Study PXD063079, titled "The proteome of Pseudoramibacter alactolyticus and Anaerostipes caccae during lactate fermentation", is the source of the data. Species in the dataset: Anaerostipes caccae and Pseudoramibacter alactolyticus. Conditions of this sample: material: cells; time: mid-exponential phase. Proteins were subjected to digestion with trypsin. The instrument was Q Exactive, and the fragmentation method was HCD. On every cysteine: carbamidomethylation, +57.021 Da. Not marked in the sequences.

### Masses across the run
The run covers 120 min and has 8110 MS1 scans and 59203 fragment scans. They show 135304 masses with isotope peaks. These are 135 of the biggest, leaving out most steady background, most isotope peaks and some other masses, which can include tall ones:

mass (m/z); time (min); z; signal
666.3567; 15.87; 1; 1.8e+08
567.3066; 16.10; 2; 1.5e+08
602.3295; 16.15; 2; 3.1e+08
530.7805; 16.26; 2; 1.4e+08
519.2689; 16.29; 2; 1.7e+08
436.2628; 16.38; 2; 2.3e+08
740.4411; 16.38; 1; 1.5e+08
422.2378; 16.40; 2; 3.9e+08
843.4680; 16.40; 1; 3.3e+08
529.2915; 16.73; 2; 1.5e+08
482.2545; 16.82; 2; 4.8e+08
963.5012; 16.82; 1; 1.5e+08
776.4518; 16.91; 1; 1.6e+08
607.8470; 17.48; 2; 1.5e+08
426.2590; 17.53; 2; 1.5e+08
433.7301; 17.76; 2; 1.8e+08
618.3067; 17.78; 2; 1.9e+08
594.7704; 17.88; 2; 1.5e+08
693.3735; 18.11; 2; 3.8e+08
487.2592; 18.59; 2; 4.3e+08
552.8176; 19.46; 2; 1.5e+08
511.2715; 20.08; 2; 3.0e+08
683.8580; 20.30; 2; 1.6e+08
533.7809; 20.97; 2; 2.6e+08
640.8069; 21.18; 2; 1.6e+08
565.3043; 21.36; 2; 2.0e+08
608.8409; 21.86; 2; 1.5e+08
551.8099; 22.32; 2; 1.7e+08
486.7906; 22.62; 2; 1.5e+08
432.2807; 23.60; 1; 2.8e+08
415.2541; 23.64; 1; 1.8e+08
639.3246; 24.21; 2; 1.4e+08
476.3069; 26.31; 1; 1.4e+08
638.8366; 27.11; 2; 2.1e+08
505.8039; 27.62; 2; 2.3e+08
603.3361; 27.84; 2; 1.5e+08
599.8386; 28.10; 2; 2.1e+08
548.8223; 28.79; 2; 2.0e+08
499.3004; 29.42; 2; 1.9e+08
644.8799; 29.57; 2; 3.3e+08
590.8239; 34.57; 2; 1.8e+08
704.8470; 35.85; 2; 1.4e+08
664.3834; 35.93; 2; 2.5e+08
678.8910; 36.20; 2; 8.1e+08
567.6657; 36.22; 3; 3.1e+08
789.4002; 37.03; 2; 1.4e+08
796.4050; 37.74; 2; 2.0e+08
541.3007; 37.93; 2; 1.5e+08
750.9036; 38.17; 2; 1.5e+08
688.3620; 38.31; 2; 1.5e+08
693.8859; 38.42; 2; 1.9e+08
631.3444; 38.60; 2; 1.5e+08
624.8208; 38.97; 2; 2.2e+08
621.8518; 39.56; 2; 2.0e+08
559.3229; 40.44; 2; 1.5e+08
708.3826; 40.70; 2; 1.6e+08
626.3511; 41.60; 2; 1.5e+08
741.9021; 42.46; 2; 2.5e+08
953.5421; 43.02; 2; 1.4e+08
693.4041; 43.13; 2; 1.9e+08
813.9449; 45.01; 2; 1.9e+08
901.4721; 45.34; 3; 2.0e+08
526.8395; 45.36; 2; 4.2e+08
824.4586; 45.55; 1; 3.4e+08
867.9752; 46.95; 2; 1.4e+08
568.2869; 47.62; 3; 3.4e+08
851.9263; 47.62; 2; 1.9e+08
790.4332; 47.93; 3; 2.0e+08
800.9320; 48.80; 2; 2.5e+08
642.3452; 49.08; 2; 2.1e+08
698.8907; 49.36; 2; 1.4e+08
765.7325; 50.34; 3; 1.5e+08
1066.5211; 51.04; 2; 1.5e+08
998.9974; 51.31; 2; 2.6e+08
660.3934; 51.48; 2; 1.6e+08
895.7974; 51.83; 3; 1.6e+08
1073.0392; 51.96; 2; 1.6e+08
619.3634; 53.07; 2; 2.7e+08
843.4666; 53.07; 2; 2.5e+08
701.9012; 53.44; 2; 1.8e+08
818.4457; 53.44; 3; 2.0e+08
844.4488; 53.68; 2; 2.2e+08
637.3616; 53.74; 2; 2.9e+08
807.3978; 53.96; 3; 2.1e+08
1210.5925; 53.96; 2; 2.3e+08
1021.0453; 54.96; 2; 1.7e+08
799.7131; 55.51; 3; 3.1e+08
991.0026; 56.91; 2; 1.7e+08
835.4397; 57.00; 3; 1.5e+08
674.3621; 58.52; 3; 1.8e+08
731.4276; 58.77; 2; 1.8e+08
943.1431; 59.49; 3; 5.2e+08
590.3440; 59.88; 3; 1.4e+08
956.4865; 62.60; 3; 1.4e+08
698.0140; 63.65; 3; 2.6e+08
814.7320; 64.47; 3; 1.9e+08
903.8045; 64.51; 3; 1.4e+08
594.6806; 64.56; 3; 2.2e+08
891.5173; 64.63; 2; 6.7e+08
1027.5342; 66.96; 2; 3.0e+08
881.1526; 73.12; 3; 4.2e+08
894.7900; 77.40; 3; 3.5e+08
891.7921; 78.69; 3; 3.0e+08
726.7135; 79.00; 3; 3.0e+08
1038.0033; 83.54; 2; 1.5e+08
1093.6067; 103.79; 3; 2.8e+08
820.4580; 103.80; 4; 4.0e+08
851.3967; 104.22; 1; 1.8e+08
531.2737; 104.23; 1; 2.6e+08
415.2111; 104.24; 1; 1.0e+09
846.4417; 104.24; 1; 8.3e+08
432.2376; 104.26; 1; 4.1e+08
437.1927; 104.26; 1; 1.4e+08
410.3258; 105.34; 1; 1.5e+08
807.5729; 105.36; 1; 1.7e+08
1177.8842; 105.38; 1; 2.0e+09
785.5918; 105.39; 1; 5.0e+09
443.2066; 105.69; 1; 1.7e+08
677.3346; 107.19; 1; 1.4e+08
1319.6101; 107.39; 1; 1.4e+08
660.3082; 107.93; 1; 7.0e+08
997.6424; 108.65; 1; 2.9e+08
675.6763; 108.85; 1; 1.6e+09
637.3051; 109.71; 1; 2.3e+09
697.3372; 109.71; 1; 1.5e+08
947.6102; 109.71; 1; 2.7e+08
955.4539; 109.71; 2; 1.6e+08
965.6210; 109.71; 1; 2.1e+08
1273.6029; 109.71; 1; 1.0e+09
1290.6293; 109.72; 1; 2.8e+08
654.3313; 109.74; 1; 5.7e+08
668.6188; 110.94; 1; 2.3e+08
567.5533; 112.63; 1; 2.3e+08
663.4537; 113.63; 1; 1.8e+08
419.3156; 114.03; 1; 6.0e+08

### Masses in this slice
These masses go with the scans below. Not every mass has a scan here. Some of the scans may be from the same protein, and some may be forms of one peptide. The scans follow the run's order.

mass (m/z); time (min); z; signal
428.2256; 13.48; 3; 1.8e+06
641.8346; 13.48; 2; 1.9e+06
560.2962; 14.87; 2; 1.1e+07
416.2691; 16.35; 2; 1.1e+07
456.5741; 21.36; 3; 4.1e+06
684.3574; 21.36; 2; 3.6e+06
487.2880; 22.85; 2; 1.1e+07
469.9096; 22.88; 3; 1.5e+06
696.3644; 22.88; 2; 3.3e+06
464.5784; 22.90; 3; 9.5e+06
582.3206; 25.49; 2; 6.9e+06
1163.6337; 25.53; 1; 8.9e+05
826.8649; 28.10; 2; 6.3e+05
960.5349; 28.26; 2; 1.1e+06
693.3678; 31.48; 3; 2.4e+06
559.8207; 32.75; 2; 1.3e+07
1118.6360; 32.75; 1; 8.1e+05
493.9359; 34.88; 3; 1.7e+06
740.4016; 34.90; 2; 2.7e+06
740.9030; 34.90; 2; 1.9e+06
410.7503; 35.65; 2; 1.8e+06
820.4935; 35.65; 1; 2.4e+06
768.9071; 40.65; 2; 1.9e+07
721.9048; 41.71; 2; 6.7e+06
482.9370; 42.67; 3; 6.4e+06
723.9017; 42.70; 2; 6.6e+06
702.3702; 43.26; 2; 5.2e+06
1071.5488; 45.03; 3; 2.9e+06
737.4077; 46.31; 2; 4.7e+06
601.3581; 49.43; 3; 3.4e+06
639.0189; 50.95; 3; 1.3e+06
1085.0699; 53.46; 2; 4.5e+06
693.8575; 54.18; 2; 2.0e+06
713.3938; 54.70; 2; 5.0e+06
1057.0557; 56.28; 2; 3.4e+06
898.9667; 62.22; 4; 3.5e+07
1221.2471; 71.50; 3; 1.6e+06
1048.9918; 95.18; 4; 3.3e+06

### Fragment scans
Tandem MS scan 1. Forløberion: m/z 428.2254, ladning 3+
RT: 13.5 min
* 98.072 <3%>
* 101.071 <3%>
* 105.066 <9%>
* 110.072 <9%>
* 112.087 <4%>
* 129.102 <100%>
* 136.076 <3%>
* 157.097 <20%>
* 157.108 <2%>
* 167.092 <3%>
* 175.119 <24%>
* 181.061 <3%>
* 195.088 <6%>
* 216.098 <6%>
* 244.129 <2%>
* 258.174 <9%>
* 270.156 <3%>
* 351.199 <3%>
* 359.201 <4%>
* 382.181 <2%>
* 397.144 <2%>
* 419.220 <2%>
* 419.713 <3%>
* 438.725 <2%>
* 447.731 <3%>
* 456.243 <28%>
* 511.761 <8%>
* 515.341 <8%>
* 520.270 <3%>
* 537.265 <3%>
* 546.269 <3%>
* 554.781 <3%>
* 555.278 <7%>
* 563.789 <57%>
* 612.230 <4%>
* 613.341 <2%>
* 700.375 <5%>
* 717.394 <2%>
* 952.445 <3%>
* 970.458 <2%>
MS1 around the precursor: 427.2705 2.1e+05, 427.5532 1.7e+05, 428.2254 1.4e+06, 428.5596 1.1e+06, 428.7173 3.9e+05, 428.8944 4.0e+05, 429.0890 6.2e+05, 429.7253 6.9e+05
Shortlist:
  GVSQGHSDAIRR: 99%
Peaks accounted for: [(101.071, "Q immonium"), (110.072, "H immonium"), (112.087, "R-NH3 immonium"), (129.102, "a2"), (157.097, "b2"), (157.108, "y1-H2O"), (167.092, "internal-GH-CO"), (175.119, "y1"), (195.088, "internal-GH"), (216.098, "internal-SQ"), (244.129, "b3"), (258.174, "y4++"), (359.201, "y6++"), (397.144, "internal-GHSD"), (419.220, "y7-NH3++"), (447.731, "y8-NH3++"), (456.243, "y8++"), (511.761, "y9-NH3++"), (515.341, "y4"), (520.270, "y9++"), (546.269, "b11-NH3++"), (554.781, "b11++"), (555.278, "y10-NH3++"), (563.789, "y10++"), (613.341, "y5-NH3"), (700.375, "y6-NH3"), (717.394, "y6"), (952.445, "b10")]

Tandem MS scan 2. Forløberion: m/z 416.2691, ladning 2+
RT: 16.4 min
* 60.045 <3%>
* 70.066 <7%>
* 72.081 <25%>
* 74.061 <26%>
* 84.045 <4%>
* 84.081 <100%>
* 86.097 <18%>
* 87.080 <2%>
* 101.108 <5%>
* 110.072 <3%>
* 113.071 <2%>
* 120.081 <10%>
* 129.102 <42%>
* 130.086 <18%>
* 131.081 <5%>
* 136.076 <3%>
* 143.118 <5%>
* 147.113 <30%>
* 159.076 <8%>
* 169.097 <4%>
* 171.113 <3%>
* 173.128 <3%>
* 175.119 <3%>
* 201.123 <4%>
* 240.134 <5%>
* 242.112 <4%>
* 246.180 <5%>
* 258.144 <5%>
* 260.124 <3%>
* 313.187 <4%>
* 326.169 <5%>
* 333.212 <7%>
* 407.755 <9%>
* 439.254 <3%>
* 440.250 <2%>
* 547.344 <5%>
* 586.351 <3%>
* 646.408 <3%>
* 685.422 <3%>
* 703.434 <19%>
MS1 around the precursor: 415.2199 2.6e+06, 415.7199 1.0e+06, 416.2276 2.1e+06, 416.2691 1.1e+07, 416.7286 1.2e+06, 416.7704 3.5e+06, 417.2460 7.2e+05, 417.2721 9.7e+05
Shortlist:
  KGVTLSVK: 99%
Peaks accounted for: [(60.045, "S immonium"), (72.081, "V immonium"), (74.061, "T immonium"), (84.081, "K-NH3 immonium"), (86.097, "L/I immonium"), (101.108, "a1"), (129.102, "y1-H2O"), (130.086, "y1-NH3"), (147.113, "y1"), (169.097, "b2-NH3"), (240.134, "internal-GVT-H2O"), (246.180, "y2"), (258.144, "internal-GVT"), (333.212, "y3"), (407.755, "parent-NH3++"), (547.344, "y5"), (586.351, "b6"), (646.408, "y6"), (685.422, "b7"), (703.434, "y7")]

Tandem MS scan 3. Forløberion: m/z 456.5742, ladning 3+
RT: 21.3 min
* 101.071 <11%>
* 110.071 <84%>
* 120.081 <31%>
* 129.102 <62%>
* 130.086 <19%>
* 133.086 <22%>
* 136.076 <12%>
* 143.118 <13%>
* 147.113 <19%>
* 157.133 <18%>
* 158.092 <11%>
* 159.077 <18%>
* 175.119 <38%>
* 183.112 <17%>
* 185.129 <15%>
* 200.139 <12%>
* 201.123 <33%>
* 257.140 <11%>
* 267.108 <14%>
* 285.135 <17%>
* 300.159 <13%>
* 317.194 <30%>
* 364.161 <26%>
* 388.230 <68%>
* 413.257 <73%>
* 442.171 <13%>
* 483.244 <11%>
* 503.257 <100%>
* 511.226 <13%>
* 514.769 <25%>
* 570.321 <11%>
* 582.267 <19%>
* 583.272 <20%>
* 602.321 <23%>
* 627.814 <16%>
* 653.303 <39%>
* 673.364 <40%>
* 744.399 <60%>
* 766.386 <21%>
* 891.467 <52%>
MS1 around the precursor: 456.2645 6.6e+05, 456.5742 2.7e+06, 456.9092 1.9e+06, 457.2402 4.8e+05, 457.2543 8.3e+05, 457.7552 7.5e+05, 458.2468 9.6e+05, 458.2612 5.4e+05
Shortlist:
  IPEHFAAVDAAAR: 99%
Peaks accounted for: [(110.071, "H immonium"), (120.081, "F immonium"), (158.092, "y1-NH3"), (175.119, "y1"), (257.140, "internal-HF-CO"), (267.108, "internal-EH"), (285.135, "internal-HF"), (317.194, "y3"), (364.161, "internal-PEH"), (388.230, "y4"), (503.257, "y5"), (511.226, "internal-PEHF"), (514.769, "y10++"), (582.267, "internal-PEHFA"), (602.321, "y6"), (627.814, "y12++"), (653.303, "internal-PEHFAA"), (673.364, "y7"), (744.399, "y8"), (766.386, "b7"), (891.467, "y9")]

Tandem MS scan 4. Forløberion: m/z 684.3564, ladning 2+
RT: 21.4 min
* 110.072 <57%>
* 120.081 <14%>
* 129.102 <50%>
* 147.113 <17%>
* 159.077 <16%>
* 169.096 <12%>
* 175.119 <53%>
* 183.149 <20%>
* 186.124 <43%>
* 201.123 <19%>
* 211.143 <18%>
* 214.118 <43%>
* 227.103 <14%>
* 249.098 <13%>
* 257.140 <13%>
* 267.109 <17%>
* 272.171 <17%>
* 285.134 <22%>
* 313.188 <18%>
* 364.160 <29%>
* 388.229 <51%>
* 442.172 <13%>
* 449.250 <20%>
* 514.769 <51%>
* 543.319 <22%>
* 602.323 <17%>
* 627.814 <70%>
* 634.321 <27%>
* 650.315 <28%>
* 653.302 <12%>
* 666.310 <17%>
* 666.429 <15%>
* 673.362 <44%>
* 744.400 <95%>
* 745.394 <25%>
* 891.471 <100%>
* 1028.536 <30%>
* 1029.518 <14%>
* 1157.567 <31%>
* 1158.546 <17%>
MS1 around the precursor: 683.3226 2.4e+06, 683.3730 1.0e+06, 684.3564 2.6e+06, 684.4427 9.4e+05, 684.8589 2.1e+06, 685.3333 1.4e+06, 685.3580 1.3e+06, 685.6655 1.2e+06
Same neutral mass as scan 3, in a different charge state and at about the same time. Recurring here: that scan's y1, y4, y6, y7, y8, y9, y10++ and y12++.
Shortlist:
  IPEHFAAVDAAAR: 99%
Peaks accounted for: [(110.072, "H immonium"), (120.081, "F immonium"), (175.119, "y1"), (183.149, "a2"), (211.143, "b2"), (214.118, "internal-AAA"), (227.103, "internal-PE"), (249.098, "internal-EH-H2O"), (257.140, "internal-HF-CO"), (267.109, "internal-EH"), (285.134, "internal-HF"), (364.160, "internal-PEH"), (388.229, "y4"), (514.769, "y10++"), (602.323, "y6"), (627.814, "y12++"), (653.302, "internal-PEHFAA"), (673.362, "y7"), (744.400, "y8"), (891.471, "y9"), (1028.536, "y10"), (1157.567, "y11")]

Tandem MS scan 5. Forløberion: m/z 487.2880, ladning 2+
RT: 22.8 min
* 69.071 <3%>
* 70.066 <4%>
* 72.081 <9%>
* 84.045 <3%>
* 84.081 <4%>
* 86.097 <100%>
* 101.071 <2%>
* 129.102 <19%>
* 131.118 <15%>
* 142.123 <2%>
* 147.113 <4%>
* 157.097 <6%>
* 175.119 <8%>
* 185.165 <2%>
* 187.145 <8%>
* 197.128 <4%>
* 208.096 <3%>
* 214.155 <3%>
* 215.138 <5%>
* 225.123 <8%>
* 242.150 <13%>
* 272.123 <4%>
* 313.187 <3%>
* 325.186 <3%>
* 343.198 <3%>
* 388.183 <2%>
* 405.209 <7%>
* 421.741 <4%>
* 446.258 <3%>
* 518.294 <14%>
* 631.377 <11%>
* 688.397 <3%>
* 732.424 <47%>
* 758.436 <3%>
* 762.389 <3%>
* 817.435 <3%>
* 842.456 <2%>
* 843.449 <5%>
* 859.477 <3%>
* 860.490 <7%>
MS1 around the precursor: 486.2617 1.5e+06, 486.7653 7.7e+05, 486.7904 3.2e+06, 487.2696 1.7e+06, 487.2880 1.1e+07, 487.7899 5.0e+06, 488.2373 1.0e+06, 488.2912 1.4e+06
Shortlist:
  IQTILTER: 99%
Peaks accounted for: [(84.045, "E-H2O immonium"), (86.097, "L/I immonium"), (101.071, "Q immonium"), (175.119, "y1"), (187.145, "internal-TI-CO"), (197.128, "internal-TI-H2O"), (214.155, "a2"), (215.138, "internal-TI"), (225.123, "b2-NH3"), (242.150, "b2"), (325.186, "b3-H2O"), (343.198, "b3"), (388.183, "y3-NH3"), (405.209, "y3"), (421.741, "y7-H2O++"), (518.294, "y4"), (631.377, "y5"), (732.424, "y6"), (843.449, "y7-NH3"), (860.490, "y7")]

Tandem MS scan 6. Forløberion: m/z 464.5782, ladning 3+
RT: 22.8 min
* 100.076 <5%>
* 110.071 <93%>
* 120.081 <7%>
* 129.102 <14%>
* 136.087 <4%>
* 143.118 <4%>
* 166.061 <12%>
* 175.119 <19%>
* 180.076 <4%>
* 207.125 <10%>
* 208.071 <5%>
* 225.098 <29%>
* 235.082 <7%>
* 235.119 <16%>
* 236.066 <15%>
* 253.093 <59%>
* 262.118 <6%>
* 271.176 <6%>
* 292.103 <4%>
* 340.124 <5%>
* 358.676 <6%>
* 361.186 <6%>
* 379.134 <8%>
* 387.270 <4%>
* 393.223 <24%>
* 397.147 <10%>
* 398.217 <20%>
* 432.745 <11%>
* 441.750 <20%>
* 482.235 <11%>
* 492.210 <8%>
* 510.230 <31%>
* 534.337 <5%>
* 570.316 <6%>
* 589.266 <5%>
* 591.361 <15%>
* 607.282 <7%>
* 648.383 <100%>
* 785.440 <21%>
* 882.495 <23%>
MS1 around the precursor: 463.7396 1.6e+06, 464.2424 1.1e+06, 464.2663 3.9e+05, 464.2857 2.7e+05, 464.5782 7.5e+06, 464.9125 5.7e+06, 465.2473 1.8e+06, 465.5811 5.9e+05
Shortlist:
  DHSGIPHGGFVIR: 99%
Peaks accounted for: [(110.071, "H immonium"), (120.081, "F immonium"), (175.119, "y1"), (207.125, "internal-PH-CO"), (225.098, "a2"), (235.082, "b2-H2O"), (235.119, "internal-PH"), (253.093, "b2"), (262.118, "internal-GGF"), (271.176, "y2-NH3"), (340.124, "b3"), (361.186, "internal-GGFV"), (379.134, "b4-H2O"), (387.270, "y3"), (393.223, "y7++"), (397.147, "b4"), (441.750, "y8++"), (482.235, "a5"), (510.230, "b5"), (534.337, "y4"), (570.316, "y11++"), (589.266, "b6-H2O"), (591.361, "y5"), (607.282, "b6"), (648.383, "y6"), (785.440, "y7"), (882.495, "y8")]

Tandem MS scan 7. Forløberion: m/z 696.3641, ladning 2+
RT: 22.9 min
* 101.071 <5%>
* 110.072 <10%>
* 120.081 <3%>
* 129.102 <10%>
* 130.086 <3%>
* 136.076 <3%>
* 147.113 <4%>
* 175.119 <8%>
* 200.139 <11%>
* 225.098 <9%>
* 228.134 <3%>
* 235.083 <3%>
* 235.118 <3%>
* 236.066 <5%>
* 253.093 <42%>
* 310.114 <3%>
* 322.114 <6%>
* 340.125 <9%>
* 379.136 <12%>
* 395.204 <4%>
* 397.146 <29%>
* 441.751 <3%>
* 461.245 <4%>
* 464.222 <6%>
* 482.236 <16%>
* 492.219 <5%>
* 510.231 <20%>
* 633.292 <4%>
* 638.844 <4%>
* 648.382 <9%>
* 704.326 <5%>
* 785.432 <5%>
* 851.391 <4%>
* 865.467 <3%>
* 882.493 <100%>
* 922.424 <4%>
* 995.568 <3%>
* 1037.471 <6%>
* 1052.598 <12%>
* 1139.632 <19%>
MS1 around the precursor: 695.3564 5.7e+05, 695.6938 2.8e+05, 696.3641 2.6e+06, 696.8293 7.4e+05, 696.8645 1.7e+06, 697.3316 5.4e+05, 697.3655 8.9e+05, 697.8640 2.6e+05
The same neutral mass as scan 6, at another charge and at about the same time. The peaks in common include that scan's b2, b3, b4, b5, y1, y6, y8 and y8++.
Shortlist:
  DHSGIPHGGFVIR: 99%
Peaks accounted for: [(110.072, "H immonium"), (120.081, "F immonium"), (175.119, "y1"), (225.098, "a2"), (235.083, "b2-H2O"), (235.118, "internal-PH"), (253.093, "b2"), (322.114, "b3-H2O"), (340.125, "b3"), (379.136, "b4-H2O"), (395.204, "internal-HSGI"), (397.146, "b4"), (441.751, "y8++"), (482.236, "a5"), (492.219, "b5-H2O"), (510.231, "b5"), (638.844, "y12++"), (648.382, "y6"), (865.467, "y8-NH3"), (882.493, "y8"), (995.568, "y9"), (1052.598, "y10"), (1139.632, "y11")]

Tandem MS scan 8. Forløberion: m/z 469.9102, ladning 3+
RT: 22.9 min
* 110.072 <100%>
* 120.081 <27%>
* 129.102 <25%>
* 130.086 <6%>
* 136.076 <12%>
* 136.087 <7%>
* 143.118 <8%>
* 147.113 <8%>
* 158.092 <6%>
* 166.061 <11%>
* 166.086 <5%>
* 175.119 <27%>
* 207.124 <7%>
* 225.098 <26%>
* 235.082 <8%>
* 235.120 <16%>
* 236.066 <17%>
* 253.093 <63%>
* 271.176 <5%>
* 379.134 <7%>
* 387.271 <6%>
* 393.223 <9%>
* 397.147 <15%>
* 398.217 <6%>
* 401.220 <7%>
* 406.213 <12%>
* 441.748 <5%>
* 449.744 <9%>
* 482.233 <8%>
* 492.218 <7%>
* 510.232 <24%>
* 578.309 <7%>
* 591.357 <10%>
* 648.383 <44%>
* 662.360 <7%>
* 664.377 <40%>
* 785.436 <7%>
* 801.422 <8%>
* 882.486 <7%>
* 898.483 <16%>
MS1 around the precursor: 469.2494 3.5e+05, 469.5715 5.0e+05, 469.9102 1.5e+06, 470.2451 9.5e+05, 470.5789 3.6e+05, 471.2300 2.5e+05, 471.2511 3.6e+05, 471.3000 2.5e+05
Against scan 7, this peptide measures about 16.00 Da heavier. Recurring here: scan 7's b2, b4, b5, y1 and y6. Moved by the same mass, divided by the ion's charge: scan 7's y8 to 898.483, y8++ to 449.744.
Shortlist:
  DHSGIP[Oxidation]HGGFVIR: 50%
  DHSGIPH[Oxidation]GGFVIR: 20%
Peaks accounted for under the best match: [(110.072, "H immonium"), (120.081, "F immonium"), (158.092, "y1-NH3"), (175.119, "y1"), (225.098, "a2"), (235.082, "b2-H2O"), (253.093, "b2"), (271.176, "y2-NH3"), (379.134, "b4-H2O"), (387.271, "y3"), (393.223, "y7++"), (397.147, "b4"), (449.744, "y8++"), (482.233, "a5"), (492.218, "b5-H2O"), (510.232, "b5"), (578.309, "y11++"), (591.357, "y5"), (648.383, "y6"), (785.436, "y7"), (898.483, "y8")]

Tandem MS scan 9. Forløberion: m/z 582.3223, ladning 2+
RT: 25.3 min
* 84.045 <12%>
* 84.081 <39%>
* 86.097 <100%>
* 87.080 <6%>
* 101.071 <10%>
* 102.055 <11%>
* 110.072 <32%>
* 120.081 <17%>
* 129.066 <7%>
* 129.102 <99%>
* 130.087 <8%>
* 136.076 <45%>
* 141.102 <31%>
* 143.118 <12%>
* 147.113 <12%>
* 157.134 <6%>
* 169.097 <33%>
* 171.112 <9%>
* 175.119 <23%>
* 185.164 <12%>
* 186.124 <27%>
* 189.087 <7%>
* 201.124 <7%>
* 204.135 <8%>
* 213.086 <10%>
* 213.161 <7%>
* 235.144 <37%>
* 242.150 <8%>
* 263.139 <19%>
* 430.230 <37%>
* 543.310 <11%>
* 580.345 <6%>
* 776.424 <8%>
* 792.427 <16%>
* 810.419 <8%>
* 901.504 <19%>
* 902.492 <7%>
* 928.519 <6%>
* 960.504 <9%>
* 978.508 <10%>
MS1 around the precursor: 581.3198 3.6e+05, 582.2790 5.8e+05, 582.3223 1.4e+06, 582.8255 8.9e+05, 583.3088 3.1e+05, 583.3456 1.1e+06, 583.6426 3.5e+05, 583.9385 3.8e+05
Shortlist:
  VYASSILPEGK: 99%
Peaks accounted for: [(84.045, "E-H2O immonium"), (84.081, "K-NH3 immonium"), (86.097, "L/I immonium"), (102.055, "E immonium"), (129.102, "y1-H2O"), (130.087, "y1-NH3"), (136.076, "Y immonium"), (147.113, "y1"), (186.124, "y2-H2O"), (204.135, "y2"), (235.144, "a2"), (263.139, "b2"), (430.230, "y4"), (543.310, "y5"), (901.504, "y9"), (960.504, "b9")]

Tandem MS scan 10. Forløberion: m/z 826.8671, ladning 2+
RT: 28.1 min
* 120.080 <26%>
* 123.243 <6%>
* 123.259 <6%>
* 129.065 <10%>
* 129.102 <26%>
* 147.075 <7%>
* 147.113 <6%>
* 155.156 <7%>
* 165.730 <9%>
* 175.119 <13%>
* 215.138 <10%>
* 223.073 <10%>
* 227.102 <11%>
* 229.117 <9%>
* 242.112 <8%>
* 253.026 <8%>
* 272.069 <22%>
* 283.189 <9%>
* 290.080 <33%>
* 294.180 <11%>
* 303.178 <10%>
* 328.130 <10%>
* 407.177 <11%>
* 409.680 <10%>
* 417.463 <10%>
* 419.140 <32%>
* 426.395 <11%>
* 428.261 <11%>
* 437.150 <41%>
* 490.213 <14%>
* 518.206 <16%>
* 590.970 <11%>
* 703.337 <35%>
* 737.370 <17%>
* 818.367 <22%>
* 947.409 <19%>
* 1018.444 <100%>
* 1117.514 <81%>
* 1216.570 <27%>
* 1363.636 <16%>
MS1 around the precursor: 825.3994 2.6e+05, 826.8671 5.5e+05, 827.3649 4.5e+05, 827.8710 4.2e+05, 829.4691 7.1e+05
Shortlist:
  ECFVVAEDGVDEAGR: 99%
Peaks accounted for: [(120.080, "F immonium"), (129.065, "internal-AG"), (175.119, "y1"), (272.069, "b2-H2O"), (290.080, "b2"), (303.178, "y3"), (407.177, "internal-CFV"), (409.680, "y8++"), (419.140, "b3-H2O"), (437.150, "b3"), (518.206, "b4-H2O"), (703.337, "y7"), (818.367, "y8"), (947.409, "y9"), (1018.444, "y10"), (1117.514, "y11"), (1216.570, "y12"), (1363.636, "y13")]

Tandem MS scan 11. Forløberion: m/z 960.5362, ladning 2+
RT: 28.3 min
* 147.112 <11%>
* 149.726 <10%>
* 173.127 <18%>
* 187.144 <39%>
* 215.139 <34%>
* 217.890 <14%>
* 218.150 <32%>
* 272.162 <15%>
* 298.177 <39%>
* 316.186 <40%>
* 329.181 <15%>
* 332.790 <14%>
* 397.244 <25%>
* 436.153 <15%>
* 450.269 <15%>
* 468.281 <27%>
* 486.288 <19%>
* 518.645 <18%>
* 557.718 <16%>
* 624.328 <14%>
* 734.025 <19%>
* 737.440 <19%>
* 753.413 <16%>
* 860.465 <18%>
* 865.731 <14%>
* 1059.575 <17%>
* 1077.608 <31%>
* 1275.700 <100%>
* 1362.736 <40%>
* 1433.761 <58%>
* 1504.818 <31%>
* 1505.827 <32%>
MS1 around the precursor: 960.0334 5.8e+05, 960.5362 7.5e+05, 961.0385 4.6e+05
Shortlist:
  TITVAASPTPHAEILAQAK via the M+1 peak: 99%
Peaks accounted for: [(147.112, "y1"), (187.144, "a2"), (215.139, "b2"), (218.150, "y2"), (272.162, "internal-TVA"), (298.177, "b3-H2O"), (316.186, "b3"), (329.181, "y3-NH3"), (397.244, "b4-H2O"), (468.281, "b5-H2O"), (486.288, "b5"), (1059.575, "y10-H2O"), (1077.608, "y10"), (1275.700, "y12"), (1362.736, "y13"), (1433.761, "y14"), (1504.818, "y15"), (1505.827, "y15 13C")]

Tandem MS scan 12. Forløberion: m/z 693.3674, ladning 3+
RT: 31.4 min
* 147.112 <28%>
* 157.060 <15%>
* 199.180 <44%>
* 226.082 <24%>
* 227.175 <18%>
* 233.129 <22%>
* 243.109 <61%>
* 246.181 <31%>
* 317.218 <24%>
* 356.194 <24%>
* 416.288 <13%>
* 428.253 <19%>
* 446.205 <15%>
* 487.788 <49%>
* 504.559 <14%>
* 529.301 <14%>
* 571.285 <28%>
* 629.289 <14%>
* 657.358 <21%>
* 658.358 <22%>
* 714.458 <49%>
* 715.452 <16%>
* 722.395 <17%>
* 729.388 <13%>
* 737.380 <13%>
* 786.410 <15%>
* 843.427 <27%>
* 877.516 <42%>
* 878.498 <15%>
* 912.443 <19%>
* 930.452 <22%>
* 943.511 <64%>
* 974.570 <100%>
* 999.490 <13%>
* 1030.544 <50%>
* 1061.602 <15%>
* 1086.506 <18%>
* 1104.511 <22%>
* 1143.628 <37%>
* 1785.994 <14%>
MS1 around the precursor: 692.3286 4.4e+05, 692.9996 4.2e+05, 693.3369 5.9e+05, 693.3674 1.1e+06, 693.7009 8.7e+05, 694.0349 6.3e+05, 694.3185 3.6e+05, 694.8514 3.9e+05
Shortlist:
  KDALTQEGSSSPYANIVAVK: 99%
Peaks accounted for: [(147.112, "y1"), (246.181, "y2"), (317.218, "y3"), (416.288, "y4"), (428.253, "b4"), (446.205, "internal-PYAN"), (487.788, "y9++"), (529.301, "b5"), (657.358, "b6"), (658.358, "internal-PYANIV"), (714.458, "y7"), (786.410, "b7"), (843.427, "b8"), (877.516, "y8"), (912.443, "b9-H2O"), (930.452, "b9"), (974.570, "y9"), (999.490, "b10-H2O"), (1061.602, "y10"), (1086.506, "b11-H2O"), (1104.511, "b11")]

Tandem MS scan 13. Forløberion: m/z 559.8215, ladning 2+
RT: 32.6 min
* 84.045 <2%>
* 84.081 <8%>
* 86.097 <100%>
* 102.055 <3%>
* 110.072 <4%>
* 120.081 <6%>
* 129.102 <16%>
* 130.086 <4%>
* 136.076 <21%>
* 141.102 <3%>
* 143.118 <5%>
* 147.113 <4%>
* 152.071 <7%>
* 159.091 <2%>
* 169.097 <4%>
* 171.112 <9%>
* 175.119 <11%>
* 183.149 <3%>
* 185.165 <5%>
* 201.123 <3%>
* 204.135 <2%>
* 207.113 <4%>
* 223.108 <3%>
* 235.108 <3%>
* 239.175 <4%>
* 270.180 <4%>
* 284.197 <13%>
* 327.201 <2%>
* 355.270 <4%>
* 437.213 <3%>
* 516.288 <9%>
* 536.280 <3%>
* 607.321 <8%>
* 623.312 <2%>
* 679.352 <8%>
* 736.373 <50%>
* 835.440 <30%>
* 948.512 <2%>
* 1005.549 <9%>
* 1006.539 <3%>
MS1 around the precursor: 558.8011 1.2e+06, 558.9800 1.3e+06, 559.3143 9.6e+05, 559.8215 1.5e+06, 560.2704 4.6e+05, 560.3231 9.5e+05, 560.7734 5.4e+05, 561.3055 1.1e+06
Shortlist:
  IGIVGYGNLGR: 99%
Peaks accounted for: [(86.097, "L/I immonium"), (136.076, "Y immonium"), (143.118, "a2"), (171.112, "b2"), (175.119, "y1"), (270.180, "internal-GIV"), (284.197, "b3"), (327.201, "internal-GIVG"), (516.288, "y5"), (679.352, "y6"), (736.373, "y7"), (835.440, "y8"), (1005.549, "y10")]

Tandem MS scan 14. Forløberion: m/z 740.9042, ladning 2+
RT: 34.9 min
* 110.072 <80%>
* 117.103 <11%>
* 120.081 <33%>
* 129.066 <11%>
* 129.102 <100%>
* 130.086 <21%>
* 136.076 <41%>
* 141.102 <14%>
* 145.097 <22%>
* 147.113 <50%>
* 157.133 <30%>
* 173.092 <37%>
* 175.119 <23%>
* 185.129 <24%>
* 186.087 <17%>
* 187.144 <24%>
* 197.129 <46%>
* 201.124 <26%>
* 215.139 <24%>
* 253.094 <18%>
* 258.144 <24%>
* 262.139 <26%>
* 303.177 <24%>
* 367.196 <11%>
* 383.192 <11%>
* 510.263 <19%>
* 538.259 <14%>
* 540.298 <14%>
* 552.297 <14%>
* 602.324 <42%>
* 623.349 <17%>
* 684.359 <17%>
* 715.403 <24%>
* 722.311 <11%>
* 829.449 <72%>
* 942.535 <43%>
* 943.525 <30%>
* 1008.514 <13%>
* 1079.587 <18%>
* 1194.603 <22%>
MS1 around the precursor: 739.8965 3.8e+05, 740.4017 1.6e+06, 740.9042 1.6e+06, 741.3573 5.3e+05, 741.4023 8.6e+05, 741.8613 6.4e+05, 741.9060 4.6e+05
Shortlist:
  TALDHLNLGLEAGR via the M+1 peak: 99%
Peaks accounted for: [(110.072, "H immonium"), (145.097, "a2"), (173.092, "b2"), (175.119, "y1"), (303.177, "y3"), (383.192, "b7++"), (510.263, "a5"), (538.259, "b5"), (540.298, "y10++"), (602.324, "y6"), (715.403, "y7"), (829.449, "y8"), (942.535, "y9"), (1079.587, "y10"), (1194.603, "y11")]

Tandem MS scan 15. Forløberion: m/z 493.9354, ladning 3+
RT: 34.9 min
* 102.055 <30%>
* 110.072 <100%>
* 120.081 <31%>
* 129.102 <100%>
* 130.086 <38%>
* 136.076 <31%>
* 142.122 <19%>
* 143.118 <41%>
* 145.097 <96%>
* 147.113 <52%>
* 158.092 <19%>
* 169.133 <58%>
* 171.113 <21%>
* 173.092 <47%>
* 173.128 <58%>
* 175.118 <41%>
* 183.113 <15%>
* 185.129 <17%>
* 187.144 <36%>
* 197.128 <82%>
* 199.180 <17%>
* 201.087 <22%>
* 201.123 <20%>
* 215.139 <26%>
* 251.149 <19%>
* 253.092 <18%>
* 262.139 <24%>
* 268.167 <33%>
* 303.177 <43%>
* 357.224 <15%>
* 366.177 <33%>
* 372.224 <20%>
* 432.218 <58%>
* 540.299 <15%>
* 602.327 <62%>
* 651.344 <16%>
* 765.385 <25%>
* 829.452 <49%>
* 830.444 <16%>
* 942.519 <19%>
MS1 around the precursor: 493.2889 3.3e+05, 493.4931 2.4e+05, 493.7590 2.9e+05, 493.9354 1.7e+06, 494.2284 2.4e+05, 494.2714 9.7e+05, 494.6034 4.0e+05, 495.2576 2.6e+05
Shortlist:
  TALDHLNLGLEAGR: 99%
Peaks accounted for: [(102.055, "E immonium"), (110.072, "H immonium"), (143.118, "internal-LG-CO"), (145.097, "a2"), (158.092, "y1-NH3"), (171.113, "internal-LG"), (173.092, "b2"), (175.118, "y1"), (185.129, "internal-AL"), (201.087, "internal-EA"), (251.149, "internal-HL"), (253.092, "internal-DH"), (268.167, "b3-H2O"), (303.177, "y3"), (366.177, "internal-LDH"), (432.218, "y4"), (540.299, "y10++"), (602.327, "y6"), (651.344, "b6"), (765.385, "b7"), (829.452, "y8")]

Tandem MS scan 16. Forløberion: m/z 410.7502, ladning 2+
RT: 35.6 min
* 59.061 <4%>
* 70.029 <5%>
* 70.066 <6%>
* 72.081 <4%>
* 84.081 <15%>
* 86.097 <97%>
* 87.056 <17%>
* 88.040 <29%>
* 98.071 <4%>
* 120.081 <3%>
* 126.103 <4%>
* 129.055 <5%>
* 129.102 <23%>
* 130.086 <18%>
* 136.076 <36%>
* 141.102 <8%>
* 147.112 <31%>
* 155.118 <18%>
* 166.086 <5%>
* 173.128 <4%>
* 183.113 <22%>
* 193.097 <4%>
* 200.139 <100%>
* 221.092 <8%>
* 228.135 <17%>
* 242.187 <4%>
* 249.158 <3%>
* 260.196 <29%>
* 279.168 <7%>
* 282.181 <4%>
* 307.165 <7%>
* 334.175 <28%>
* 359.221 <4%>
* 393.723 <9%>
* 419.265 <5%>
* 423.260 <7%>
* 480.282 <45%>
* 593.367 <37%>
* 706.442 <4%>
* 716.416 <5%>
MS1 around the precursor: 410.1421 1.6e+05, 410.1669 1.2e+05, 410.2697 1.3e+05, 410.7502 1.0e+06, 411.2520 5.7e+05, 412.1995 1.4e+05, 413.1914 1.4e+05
Shortlist:
  NLLGYLK: 99%
Peaks accounted for: [(84.081, "K-NH3 immonium"), (86.097, "L/I immonium"), (87.056, "a1"), (129.102, "y1-H2O"), (130.086, "y1-NH3"), (136.076, "Y immonium"), (147.112, "y1"), (193.097, "internal-GY-CO"), (200.139, "a2"), (221.092, "internal-GY"), (228.135, "b2"), (242.187, "y2-H2O"), (260.196, "y2"), (334.175, "internal-LGY"), (423.260, "y3"), (480.282, "y4"), (593.367, "y5"), (706.442, "y6")]

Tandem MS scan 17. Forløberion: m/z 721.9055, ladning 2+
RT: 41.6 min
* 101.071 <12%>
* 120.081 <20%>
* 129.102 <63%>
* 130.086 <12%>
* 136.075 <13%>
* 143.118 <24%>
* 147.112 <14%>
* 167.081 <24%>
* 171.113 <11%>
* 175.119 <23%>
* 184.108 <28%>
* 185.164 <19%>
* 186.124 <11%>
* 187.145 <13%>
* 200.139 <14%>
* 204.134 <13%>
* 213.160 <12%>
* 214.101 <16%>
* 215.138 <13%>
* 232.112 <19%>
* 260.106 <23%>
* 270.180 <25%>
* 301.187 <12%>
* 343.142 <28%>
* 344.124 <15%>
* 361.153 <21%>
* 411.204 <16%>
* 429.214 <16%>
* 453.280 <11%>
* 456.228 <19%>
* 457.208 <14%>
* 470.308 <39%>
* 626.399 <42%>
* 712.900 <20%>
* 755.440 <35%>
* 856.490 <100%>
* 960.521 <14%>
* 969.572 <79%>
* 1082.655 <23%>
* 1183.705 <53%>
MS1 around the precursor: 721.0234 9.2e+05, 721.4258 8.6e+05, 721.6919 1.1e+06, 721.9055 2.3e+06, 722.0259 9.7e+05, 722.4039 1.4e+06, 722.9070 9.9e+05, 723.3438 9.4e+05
Shortlist:
  QMTILTEGVPVVR: 99%
Peaks accounted for: [(101.071, "a1"), (175.119, "y1"), (187.145, "internal-TI-CO"), (215.138, "internal-TI"), (232.112, "a2"), (260.106, "b2"), (343.142, "b3-H2O"), (344.124, "b3-NH3"), (361.153, "b3"), (453.280, "y4-NH3"), (456.228, "b4-H2O"), (457.208, "b4-NH3"), (470.308, "y4"), (626.399, "y6"), (712.900, "parent-H2O++"), (755.440, "y7"), (856.490, "y8"), (969.572, "y9"), (1082.655, "y10"), (1183.705, "y11")]

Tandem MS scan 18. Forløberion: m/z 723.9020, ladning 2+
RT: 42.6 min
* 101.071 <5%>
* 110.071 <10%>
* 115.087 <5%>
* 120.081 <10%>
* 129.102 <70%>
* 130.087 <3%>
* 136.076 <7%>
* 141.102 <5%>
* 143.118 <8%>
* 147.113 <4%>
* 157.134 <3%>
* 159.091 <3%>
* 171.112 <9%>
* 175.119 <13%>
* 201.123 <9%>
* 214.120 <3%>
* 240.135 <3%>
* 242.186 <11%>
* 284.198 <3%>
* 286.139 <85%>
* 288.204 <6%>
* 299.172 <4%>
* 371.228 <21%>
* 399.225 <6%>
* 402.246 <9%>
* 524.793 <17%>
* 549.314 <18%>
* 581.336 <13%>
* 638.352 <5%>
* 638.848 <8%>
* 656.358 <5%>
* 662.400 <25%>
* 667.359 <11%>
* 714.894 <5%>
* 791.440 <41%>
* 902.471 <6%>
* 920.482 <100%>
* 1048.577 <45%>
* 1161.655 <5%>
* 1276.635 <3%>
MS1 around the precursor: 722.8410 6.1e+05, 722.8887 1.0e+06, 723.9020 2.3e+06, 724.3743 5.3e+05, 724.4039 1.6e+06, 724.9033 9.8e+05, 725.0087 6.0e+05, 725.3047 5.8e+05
Shortlist:
  LGDLKEELFNLR: 99%
Peaks accounted for: [(120.081, "F immonium"), (143.118, "a2"), (171.112, "b2"), (175.119, "y1"), (242.186, "internal-LK"), (286.139, "b3"), (288.204, "y2"), (371.228, "a4"), (399.225, "b4"), (402.246, "y3"), (524.793, "y8++"), (549.314, "y4"), (581.336, "y9++"), (638.352, "b6-H2O"), (638.848, "y10++"), (656.358, "b6"), (662.400, "y5"), (667.359, "y11++"), (714.894, "parent-H2O++"), (791.440, "y6"), (902.471, "y7-H2O"), (920.482, "y7"), (1048.577, "y8"), (1161.655, "y9")]

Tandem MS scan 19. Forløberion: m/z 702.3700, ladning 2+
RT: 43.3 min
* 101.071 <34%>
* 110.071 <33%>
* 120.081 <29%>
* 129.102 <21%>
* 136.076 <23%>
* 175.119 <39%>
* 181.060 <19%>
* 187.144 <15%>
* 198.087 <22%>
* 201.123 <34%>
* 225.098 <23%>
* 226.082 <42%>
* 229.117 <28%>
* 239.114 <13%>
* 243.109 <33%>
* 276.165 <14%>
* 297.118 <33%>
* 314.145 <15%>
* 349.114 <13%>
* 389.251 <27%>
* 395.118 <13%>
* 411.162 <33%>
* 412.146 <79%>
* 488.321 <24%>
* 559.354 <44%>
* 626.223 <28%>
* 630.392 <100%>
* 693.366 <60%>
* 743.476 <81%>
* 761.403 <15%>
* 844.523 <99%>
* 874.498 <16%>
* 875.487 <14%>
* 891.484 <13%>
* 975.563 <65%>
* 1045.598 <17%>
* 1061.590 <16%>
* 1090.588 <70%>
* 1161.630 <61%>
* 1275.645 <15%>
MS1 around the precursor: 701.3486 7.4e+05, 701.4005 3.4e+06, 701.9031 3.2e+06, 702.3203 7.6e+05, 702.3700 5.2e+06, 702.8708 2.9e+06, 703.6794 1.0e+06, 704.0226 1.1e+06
Shortlist:
  QNADMTLAAVLTR: 99%
Peaks accounted for: [(101.071, "a1"), (175.119, "y1"), (225.098, "b2-H2O"), (226.082, "b2-NH3"), (243.109, "b2"), (276.165, "y2"), (297.118, "b3-NH3"), (314.145, "b3"), (389.251, "y3"), (411.162, "b4-H2O"), (412.146, "b4-NH3"), (488.321, "y4"), (559.354, "y5"), (630.392, "y6"), (693.366, "parent-H2O++"), (743.476, "y7"), (844.523, "y8"), (975.563, "y9"), (1090.588, "y10"), (1161.630, "y11")]

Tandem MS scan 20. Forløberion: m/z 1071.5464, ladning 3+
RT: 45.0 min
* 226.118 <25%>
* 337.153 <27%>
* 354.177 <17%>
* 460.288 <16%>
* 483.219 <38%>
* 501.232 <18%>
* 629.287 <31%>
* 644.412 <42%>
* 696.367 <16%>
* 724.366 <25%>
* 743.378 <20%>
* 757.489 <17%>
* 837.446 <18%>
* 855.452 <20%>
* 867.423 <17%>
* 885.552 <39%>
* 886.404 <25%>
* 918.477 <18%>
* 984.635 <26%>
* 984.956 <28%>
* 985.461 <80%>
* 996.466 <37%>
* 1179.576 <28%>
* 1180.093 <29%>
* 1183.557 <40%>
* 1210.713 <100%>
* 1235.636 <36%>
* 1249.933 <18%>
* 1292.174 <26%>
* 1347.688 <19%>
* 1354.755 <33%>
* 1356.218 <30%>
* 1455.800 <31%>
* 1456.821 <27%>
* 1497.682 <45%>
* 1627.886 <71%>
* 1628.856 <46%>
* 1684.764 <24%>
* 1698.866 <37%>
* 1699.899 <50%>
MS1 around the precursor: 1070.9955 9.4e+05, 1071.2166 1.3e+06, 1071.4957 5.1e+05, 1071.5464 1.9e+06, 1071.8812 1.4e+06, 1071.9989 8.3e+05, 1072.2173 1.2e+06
Shortlist:
  ENKEQIIAEYGTHAGDTGSPEVQIALLTAR via the M+1 peak: 90%
Peaks accounted for: [(354.177, "b3-H2O"), (460.288, "y4"), (483.219, "b4-H2O"), (501.232, "b4"), (629.287, "b5"), (644.412, "y6"), (724.366, "b6-H2O"), (757.489, "y7"), (837.446, "b7-H2O"), (855.452, "b7"), (885.552, "y8"), (918.477, "y18++"), (984.635, "y9"), (1210.713, "y11"), (1235.636, "y24++"), (1292.174, "y25++"), (1347.688, "y26-NH3++"), (1354.755, "y13"), (1356.218, "y26++"), (1455.800, "y14"), (1627.886, "y16")]

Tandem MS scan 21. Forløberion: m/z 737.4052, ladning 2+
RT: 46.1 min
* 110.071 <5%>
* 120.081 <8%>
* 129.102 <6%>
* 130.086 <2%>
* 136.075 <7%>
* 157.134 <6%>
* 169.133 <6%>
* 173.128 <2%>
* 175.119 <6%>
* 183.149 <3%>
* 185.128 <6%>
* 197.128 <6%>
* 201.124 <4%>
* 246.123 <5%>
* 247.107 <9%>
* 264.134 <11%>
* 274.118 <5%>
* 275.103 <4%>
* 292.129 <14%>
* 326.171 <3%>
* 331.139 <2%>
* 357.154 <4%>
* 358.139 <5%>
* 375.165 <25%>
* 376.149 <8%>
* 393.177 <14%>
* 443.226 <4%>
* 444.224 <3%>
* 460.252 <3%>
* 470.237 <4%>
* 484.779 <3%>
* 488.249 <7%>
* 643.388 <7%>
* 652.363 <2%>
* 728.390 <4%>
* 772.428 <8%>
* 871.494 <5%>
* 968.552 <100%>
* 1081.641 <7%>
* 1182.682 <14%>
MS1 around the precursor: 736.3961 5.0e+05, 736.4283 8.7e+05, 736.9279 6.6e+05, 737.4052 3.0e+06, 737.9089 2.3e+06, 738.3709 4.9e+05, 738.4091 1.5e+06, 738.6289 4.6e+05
Shortlist:
  QYTIPVEAALAAAR: 99%
Peaks accounted for: [(136.075, "Y immonium"), (157.134, "internal-AL-CO"), (169.133, "internal-PV-CO"), (175.119, "y1"), (185.128, "internal-AL"), (197.128, "internal-PV"), (264.134, "a2"), (274.118, "b2-H2O"), (275.103, "b2-NH3"), (292.129, "b2"), (326.171, "internal-PVE"), (375.165, "b3-H2O"), (376.149, "b3-NH3"), (393.177, "b3"), (484.779, "y10++"), (488.249, "b4-H2O"), (643.388, "y7"), (772.428, "y8"), (871.494, "y9"), (968.552, "y10"), (1081.641, "y11"), (1182.682, "y12")]

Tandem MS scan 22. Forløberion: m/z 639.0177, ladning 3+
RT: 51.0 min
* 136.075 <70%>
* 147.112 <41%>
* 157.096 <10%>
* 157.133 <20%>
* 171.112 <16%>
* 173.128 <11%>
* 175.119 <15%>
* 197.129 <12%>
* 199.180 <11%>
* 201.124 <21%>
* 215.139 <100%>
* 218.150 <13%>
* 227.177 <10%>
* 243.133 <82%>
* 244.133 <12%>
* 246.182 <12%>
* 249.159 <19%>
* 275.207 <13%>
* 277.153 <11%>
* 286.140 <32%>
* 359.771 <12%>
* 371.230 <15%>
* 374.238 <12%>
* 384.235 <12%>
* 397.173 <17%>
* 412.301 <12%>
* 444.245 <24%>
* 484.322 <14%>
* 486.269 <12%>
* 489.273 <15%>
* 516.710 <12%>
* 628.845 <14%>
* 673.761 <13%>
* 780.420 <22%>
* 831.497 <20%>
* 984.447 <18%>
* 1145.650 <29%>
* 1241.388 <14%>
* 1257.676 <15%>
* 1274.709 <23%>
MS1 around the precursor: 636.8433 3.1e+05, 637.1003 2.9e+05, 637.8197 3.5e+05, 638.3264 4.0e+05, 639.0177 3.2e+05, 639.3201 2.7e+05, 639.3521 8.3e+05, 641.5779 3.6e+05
Shortlist:
  IELGDIESNLTKLDGVAK: 98%
Peaks accounted for: [(147.112, "y1"), (157.096, "internal-GV"), (171.112, "internal-LG"), (201.124, "y2-NH3"), (215.139, "a2"), (218.150, "y2"), (243.133, "b2"), (286.140, "internal-LGD"), (374.238, "y4"), (489.273, "y5"), (628.845, "y12-H2O++"), (780.420, "y15++"), (831.497, "y8"), (1145.650, "y11"), (1257.676, "y12-NH3"), (1274.709, "y12")]

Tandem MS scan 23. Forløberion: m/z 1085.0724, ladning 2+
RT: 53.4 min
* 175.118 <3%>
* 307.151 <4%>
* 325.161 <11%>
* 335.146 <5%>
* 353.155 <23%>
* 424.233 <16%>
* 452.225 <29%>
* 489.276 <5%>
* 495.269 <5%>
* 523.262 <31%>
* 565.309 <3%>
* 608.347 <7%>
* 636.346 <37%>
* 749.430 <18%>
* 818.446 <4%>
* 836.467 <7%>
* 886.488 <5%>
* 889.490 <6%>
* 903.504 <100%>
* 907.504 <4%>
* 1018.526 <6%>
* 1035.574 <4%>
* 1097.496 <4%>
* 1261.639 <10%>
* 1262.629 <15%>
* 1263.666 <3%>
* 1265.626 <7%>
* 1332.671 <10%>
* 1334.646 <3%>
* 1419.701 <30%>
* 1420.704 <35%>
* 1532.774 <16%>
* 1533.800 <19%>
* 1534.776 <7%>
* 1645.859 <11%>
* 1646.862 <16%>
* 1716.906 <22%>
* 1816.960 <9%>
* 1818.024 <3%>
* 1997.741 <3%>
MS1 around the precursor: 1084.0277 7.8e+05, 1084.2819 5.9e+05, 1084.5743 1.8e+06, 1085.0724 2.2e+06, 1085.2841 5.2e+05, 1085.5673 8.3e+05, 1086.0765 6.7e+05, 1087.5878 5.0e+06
Shortlist:
  AGSHVALISAGWDPGLFSLNR via the M+1 peak: 99%
Peaks accounted for: [(175.118, "y1"), (325.161, "a4"), (335.146, "b4-H2O"), (353.155, "b4"), (424.233, "a5"), (452.225, "b5"), (489.276, "y4"), (495.269, "a6"), (523.262, "b6"), (608.347, "a7"), (636.346, "b7"), (749.430, "b8"), (818.446, "b9-H2O"), (836.467, "b9"), (886.488, "y8-NH3"), (889.490, "b10-H2O"), (903.504, "y8"), (907.504, "b10"), (1018.526, "y9"), (1261.639, "y11"), (1265.626, "b13"), (1332.671, "y12"), (1419.701, "b15"), (1420.704, "b15 13C"), (1532.774, "b16"), (1645.859, "y15"), (1646.862, "y15 13C"), (1716.906, "y16")]

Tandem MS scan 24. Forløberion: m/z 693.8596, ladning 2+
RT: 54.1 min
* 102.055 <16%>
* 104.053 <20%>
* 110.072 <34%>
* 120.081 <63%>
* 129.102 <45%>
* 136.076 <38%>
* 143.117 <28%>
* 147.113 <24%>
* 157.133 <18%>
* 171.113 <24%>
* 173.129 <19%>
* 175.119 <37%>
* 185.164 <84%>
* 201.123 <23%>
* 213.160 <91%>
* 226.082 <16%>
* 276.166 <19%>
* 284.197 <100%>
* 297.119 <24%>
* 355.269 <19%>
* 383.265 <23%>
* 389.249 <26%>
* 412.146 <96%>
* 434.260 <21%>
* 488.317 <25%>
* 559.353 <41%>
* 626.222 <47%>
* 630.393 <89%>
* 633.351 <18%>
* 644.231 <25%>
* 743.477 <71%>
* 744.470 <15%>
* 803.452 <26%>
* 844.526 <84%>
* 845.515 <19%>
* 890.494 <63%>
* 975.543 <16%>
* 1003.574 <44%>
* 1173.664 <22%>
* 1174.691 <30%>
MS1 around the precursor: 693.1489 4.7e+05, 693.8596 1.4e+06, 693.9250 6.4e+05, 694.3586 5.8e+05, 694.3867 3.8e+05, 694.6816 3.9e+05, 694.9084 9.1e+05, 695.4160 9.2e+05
Against scan 19, this peptide measures about 17.02 Da lighter. Shared peaks include that scan's y1, y2, y3, y4, y5, y6, y7 and y8. Shifted by that mass: scan 19's b2 to 226.082, b3 to 297.119.
Shortlist:
  [Gln->pyro-Glu]-QNADMTLAAVLTR: 99%
Peaks accounted for: [(104.053, "M immonium"), (143.117, "internal-AV-CO"), (171.113, "internal-AV"), (175.119, "y1"), (226.082, "b2"), (276.166, "y2"), (297.119, "b3"), (389.249, "y3"), (412.146, "b4"), (488.317, "y4"), (559.353, "y5"), (626.222, "b6-H2O"), (630.393, "y6"), (644.231, "b6"), (743.477, "y7"), (844.526, "y8")]
Another precursor seems to contribute: VLAVLSGIAQSLSK, charge 2, m/z 693.42; its peaks: y1 147.113, b2 213.160, b3 284.197, b4 383.265, y4 434.260, y6 633.351, y9 890.494, y10 1003.574

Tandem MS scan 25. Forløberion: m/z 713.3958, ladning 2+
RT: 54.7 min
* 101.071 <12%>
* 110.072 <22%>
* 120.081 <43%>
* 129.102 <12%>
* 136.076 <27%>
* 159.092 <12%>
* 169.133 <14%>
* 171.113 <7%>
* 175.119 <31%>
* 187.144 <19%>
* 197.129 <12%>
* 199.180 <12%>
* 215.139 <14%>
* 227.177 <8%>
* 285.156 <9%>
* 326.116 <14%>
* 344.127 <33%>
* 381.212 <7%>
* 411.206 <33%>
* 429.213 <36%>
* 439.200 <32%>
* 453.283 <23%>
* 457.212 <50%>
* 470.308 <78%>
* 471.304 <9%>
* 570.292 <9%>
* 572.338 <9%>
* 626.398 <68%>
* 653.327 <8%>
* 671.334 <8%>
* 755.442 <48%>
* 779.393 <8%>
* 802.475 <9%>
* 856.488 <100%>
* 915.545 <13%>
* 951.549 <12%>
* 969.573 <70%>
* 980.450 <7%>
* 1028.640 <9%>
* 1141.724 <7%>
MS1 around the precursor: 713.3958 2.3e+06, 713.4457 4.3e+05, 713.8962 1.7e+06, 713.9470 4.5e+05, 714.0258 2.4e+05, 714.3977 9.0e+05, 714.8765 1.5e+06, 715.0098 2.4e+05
Compared with scan 17, the neutral mass is about 17.02 Da lighter. Shared peaks include that scan's y1, y4, y6, y7, y8 and y9. Moved by the same mass: scan 17's b3 to 344.127.
Shortlist:
  [Gln->pyro-Glu]-QMTILTEGVPVVR: 99%
Peaks accounted for: [(101.071, "Q immonium"), (169.133, "internal-VP-CO"), (175.119, "y1"), (187.144, "internal-TI-CO"), (197.129, "internal-VP"), (199.180, "internal-IL-CO"), (215.139, "internal-TI"), (227.177, "internal-IL"), (326.116, "b3-H2O"), (344.127, "b3"), (429.213, "a4"), (439.200, "b4-H2O"), (453.283, "y4-NH3"), (457.212, "b4"), (470.308, "y4"), (570.292, "b5"), (626.398, "y6"), (653.327, "b6-H2O"), (755.442, "y7"), (856.488, "y8"), (969.573, "y9")]

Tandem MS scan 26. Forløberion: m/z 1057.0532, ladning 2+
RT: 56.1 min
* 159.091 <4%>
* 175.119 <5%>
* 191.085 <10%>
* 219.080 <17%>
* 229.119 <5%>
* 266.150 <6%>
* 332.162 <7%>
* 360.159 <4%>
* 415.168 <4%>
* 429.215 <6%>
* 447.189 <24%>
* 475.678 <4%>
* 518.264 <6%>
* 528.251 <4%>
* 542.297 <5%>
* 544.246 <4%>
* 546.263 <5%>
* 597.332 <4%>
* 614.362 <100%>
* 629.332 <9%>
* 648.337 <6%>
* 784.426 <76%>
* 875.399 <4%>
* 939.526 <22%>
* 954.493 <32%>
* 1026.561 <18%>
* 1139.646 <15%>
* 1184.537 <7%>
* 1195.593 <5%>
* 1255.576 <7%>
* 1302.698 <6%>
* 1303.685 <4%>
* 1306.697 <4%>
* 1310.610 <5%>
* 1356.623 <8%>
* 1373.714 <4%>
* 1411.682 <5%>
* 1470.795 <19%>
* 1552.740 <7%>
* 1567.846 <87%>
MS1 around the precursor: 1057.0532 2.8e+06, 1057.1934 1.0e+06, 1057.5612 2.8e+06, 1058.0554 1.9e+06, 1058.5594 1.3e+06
Shortlist:
  SMLDVPPAYLSPLDPQTLR: 99%
Peaks accounted for: [(175.119, "y1"), (191.085, "a2"), (219.080, "b2"), (229.119, "internal-LD"), (266.150, "internal-PPA"), (332.162, "b3"), (360.159, "internal-MLD"), (429.215, "internal-PPAY"), (447.189, "b4"), (518.264, "a5"), (528.251, "b5-H2O"), (542.297, "internal-PPAYL"), (546.263, "b5"), (597.332, "y5-NH3"), (614.362, "y5"), (629.332, "internal-PPAYLS"), (784.426, "y14++"), (939.526, "y8"), (1026.561, "y9"), (1139.646, "y10"), (1302.698, "y11"), (1470.795, "y13"), (1567.846, "y14")]

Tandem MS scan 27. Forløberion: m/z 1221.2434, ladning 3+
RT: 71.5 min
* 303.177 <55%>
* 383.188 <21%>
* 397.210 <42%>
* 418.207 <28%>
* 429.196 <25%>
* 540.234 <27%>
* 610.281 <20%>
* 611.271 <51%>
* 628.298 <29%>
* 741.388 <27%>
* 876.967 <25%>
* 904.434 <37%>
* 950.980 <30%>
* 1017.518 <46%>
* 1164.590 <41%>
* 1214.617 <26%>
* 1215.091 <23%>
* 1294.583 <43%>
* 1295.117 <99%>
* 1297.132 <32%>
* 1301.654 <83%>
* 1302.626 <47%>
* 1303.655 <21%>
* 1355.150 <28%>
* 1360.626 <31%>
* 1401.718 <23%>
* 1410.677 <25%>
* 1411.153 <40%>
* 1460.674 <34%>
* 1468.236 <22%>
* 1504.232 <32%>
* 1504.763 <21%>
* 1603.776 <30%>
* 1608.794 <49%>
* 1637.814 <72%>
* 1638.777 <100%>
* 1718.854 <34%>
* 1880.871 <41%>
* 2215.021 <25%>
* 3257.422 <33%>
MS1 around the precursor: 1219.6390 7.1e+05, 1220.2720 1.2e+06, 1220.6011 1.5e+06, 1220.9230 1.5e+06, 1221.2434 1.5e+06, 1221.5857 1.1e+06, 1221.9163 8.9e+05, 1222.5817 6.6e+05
Shortlist:
  QAIEDAIVTMPN[Deamidated]YFADYDTTVHFITEEELQR via the M+1 peak: 85%
Peaks accounted for: [(303.177, "y2"), (429.196, "internal-AIED"), (540.234, "b5-NH3"), (610.281, "b6-H2O"), (611.271, "b6-NH3"), (628.298, "b6"), (741.388, "b7"), (904.434, "y7"), (1017.518, "y8"), (1164.590, "y9"), (1295.117, "y21++"), (1301.654, "y10"), (1360.626, "y22++"), (1411.153, "y23++"), (1460.674, "y24++"), (1880.871, "y15")]

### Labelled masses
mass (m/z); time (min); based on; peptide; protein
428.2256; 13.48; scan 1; GVSQGHSDAIRR; Meso-diaminopimelate D-dehydrogenase (E6MJR8)
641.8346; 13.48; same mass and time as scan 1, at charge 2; GVSQGHSDAIRR; Meso-diaminopimelate D-dehydrogenase (E6MJR8)
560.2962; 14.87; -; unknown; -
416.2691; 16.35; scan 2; KGVTLSVK; NLPA lipoprotein (E6MJ70)
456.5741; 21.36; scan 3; IPEHFAAVDAAAR; Meso-diaminopimelate D-dehydrogenase (E6MJR8)
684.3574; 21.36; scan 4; IPEHFAAVDAAAR; Meso-diaminopimelate D-dehydrogenase (E6MJR8)
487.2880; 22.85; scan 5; IQTILTER; rpmC
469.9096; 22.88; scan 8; DHSGIP[Oxidation]HGGFVIR (uncertain); Meso-diaminopimelate D-dehydrogenase (E6MJR8), if the peptide is right
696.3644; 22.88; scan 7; DHSGIPHGGFVIR; Meso-diaminopimelate D-dehydrogenase (E6MJR8)
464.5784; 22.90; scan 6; DHSGIPHGGFVIR; Meso-diaminopimelate D-dehydrogenase (E6MJR8)
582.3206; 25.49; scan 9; VYASSILPEGK; Meso-diaminopimelate D-dehydrogenase (E6MJR8)
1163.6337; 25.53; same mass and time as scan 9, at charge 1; VYASSILPEGK; Meso-diaminopimelate D-dehydrogenase (E6MJR8)
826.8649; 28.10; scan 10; ECFVVAEDGVDEAGR; Meso-diaminopimelate D-dehydrogenase (E6MJR8)
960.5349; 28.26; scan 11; TITVAASPTPHAEILAQAK via the M+1 peak; NLPA lipoprotein (E6MJ70)
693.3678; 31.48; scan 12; KDALTQEGSSSPYANIVAVK; NLPA lipoprotein (E6MJ70)
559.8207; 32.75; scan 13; IGIVGYGNLGR; Meso-diaminopimelate D-dehydrogenase (E6MJR8)
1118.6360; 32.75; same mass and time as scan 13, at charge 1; IGIVGYGNLGR; Meso-diaminopimelate D-dehydrogenase (E6MJR8)
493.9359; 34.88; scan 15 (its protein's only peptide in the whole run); TALDHLNLGLEAGR; ABC transporter, ATP-binding protein (E6MDQ1) (rests on one peptide)
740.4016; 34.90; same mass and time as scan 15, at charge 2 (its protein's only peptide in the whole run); TALDHLNLGLEAGR; ABC transporter, ATP-binding protein (E6MDQ1) (rests on one peptide)
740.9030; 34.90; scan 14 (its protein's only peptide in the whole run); TALDHLNLGLEAGR via the M+1 peak; ABC transporter, ATP-binding protein (E6MDQ1) (rests on one peptide)
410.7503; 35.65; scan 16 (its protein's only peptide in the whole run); NLLGYLK; rpsO (rests on one peptide)
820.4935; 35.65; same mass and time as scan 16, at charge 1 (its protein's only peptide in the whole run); NLLGYLK; rpsO (rests on one peptide)
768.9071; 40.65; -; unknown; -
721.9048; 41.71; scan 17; QMTILTEGVPVVR; Meso-diaminopimelate D-dehydrogenase (E6MJR8)
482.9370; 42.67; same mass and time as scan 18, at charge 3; LGDLKEELFNLR; rpmC
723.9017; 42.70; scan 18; LGDLKEELFNLR; rpmC
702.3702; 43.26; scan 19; QNADMTLAAVLTR; Meso-diaminopimelate D-dehydrogenase (E6MJR8)
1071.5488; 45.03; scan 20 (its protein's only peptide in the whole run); ENKEQIIAEYGTHAGDTGSPEVQIALLTAR via the M+1 peak; rpsO (rests on one peptide)
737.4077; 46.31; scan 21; QYTIPVEAALAAAR; Meso-diaminopimelate D-dehydrogenase (E6MJR8)
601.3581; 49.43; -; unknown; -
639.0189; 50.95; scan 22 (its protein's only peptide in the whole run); IELGDIESNLTKLDGVAK; Putative D-alanine--poly(Phosphoribitol) ligase, subunit 1 (E6MFK3) (rests on one peptide)
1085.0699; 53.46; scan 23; AGSHVALISAGWDPGLFSLNR via the M+1 peak; Meso-diaminopimelate D-dehydrogenase (E6MJR8)
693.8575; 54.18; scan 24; [Gln->pyro-Glu]-QNADMTLAAVLTR; Meso-diaminopimelate D-dehydrogenase (E6MJR8)
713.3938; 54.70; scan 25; [Gln->pyro-Glu]-QMTILTEGVPVVR; Meso-diaminopimelate D-dehydrogenase (E6MJR8)
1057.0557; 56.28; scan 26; SMLDVPPAYLSPLDPQTLR; Meso-diaminopimelate D-dehydrogenase (E6MJR8)
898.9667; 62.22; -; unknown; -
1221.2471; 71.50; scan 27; QAIEDAIVTMPN[Deamidated]YFADYDTTVHFITEEELQR via the M+1 peak; Meso-diaminopimelate D-dehydrogenase (E6MJR8)
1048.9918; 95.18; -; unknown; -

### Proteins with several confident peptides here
- Scans 1, 3, 4, 6, 7, 9, 10, 13, 17, 19, 21, 23, 24, 25, 26 and 27: 12 peptides of Meso-diaminopimelate D-dehydrogenase (HMP0721_2253, E6MJR8). These scans cover residues 5-15, 23-35, 40-52, 99-143, 151-162, 171-184, 200-258 and 309-327 of its 331 residues. Scan 8 may belong here too.
- Scans 2, 11 and 12: 3 peptides of NLPA lipoprotein (HMP0721_2055, E6MJ70). These scans cover residues 117-136, 193-211 and 217-224 of its 288 residues.
- Scans 5 and 18: 2 peptides of Large ribosomal subunit protein uL29 (rpmC, E6MHL8). These scans cover residues 20-31 and 55-62 of its 69 residues.
- Scans 16 and 20: 2 peptides of Small ribosomal subunit protein uS15 (rpsO, E6MFH4). These scans cover residues 17-46 and 76-82 of its 100 residues.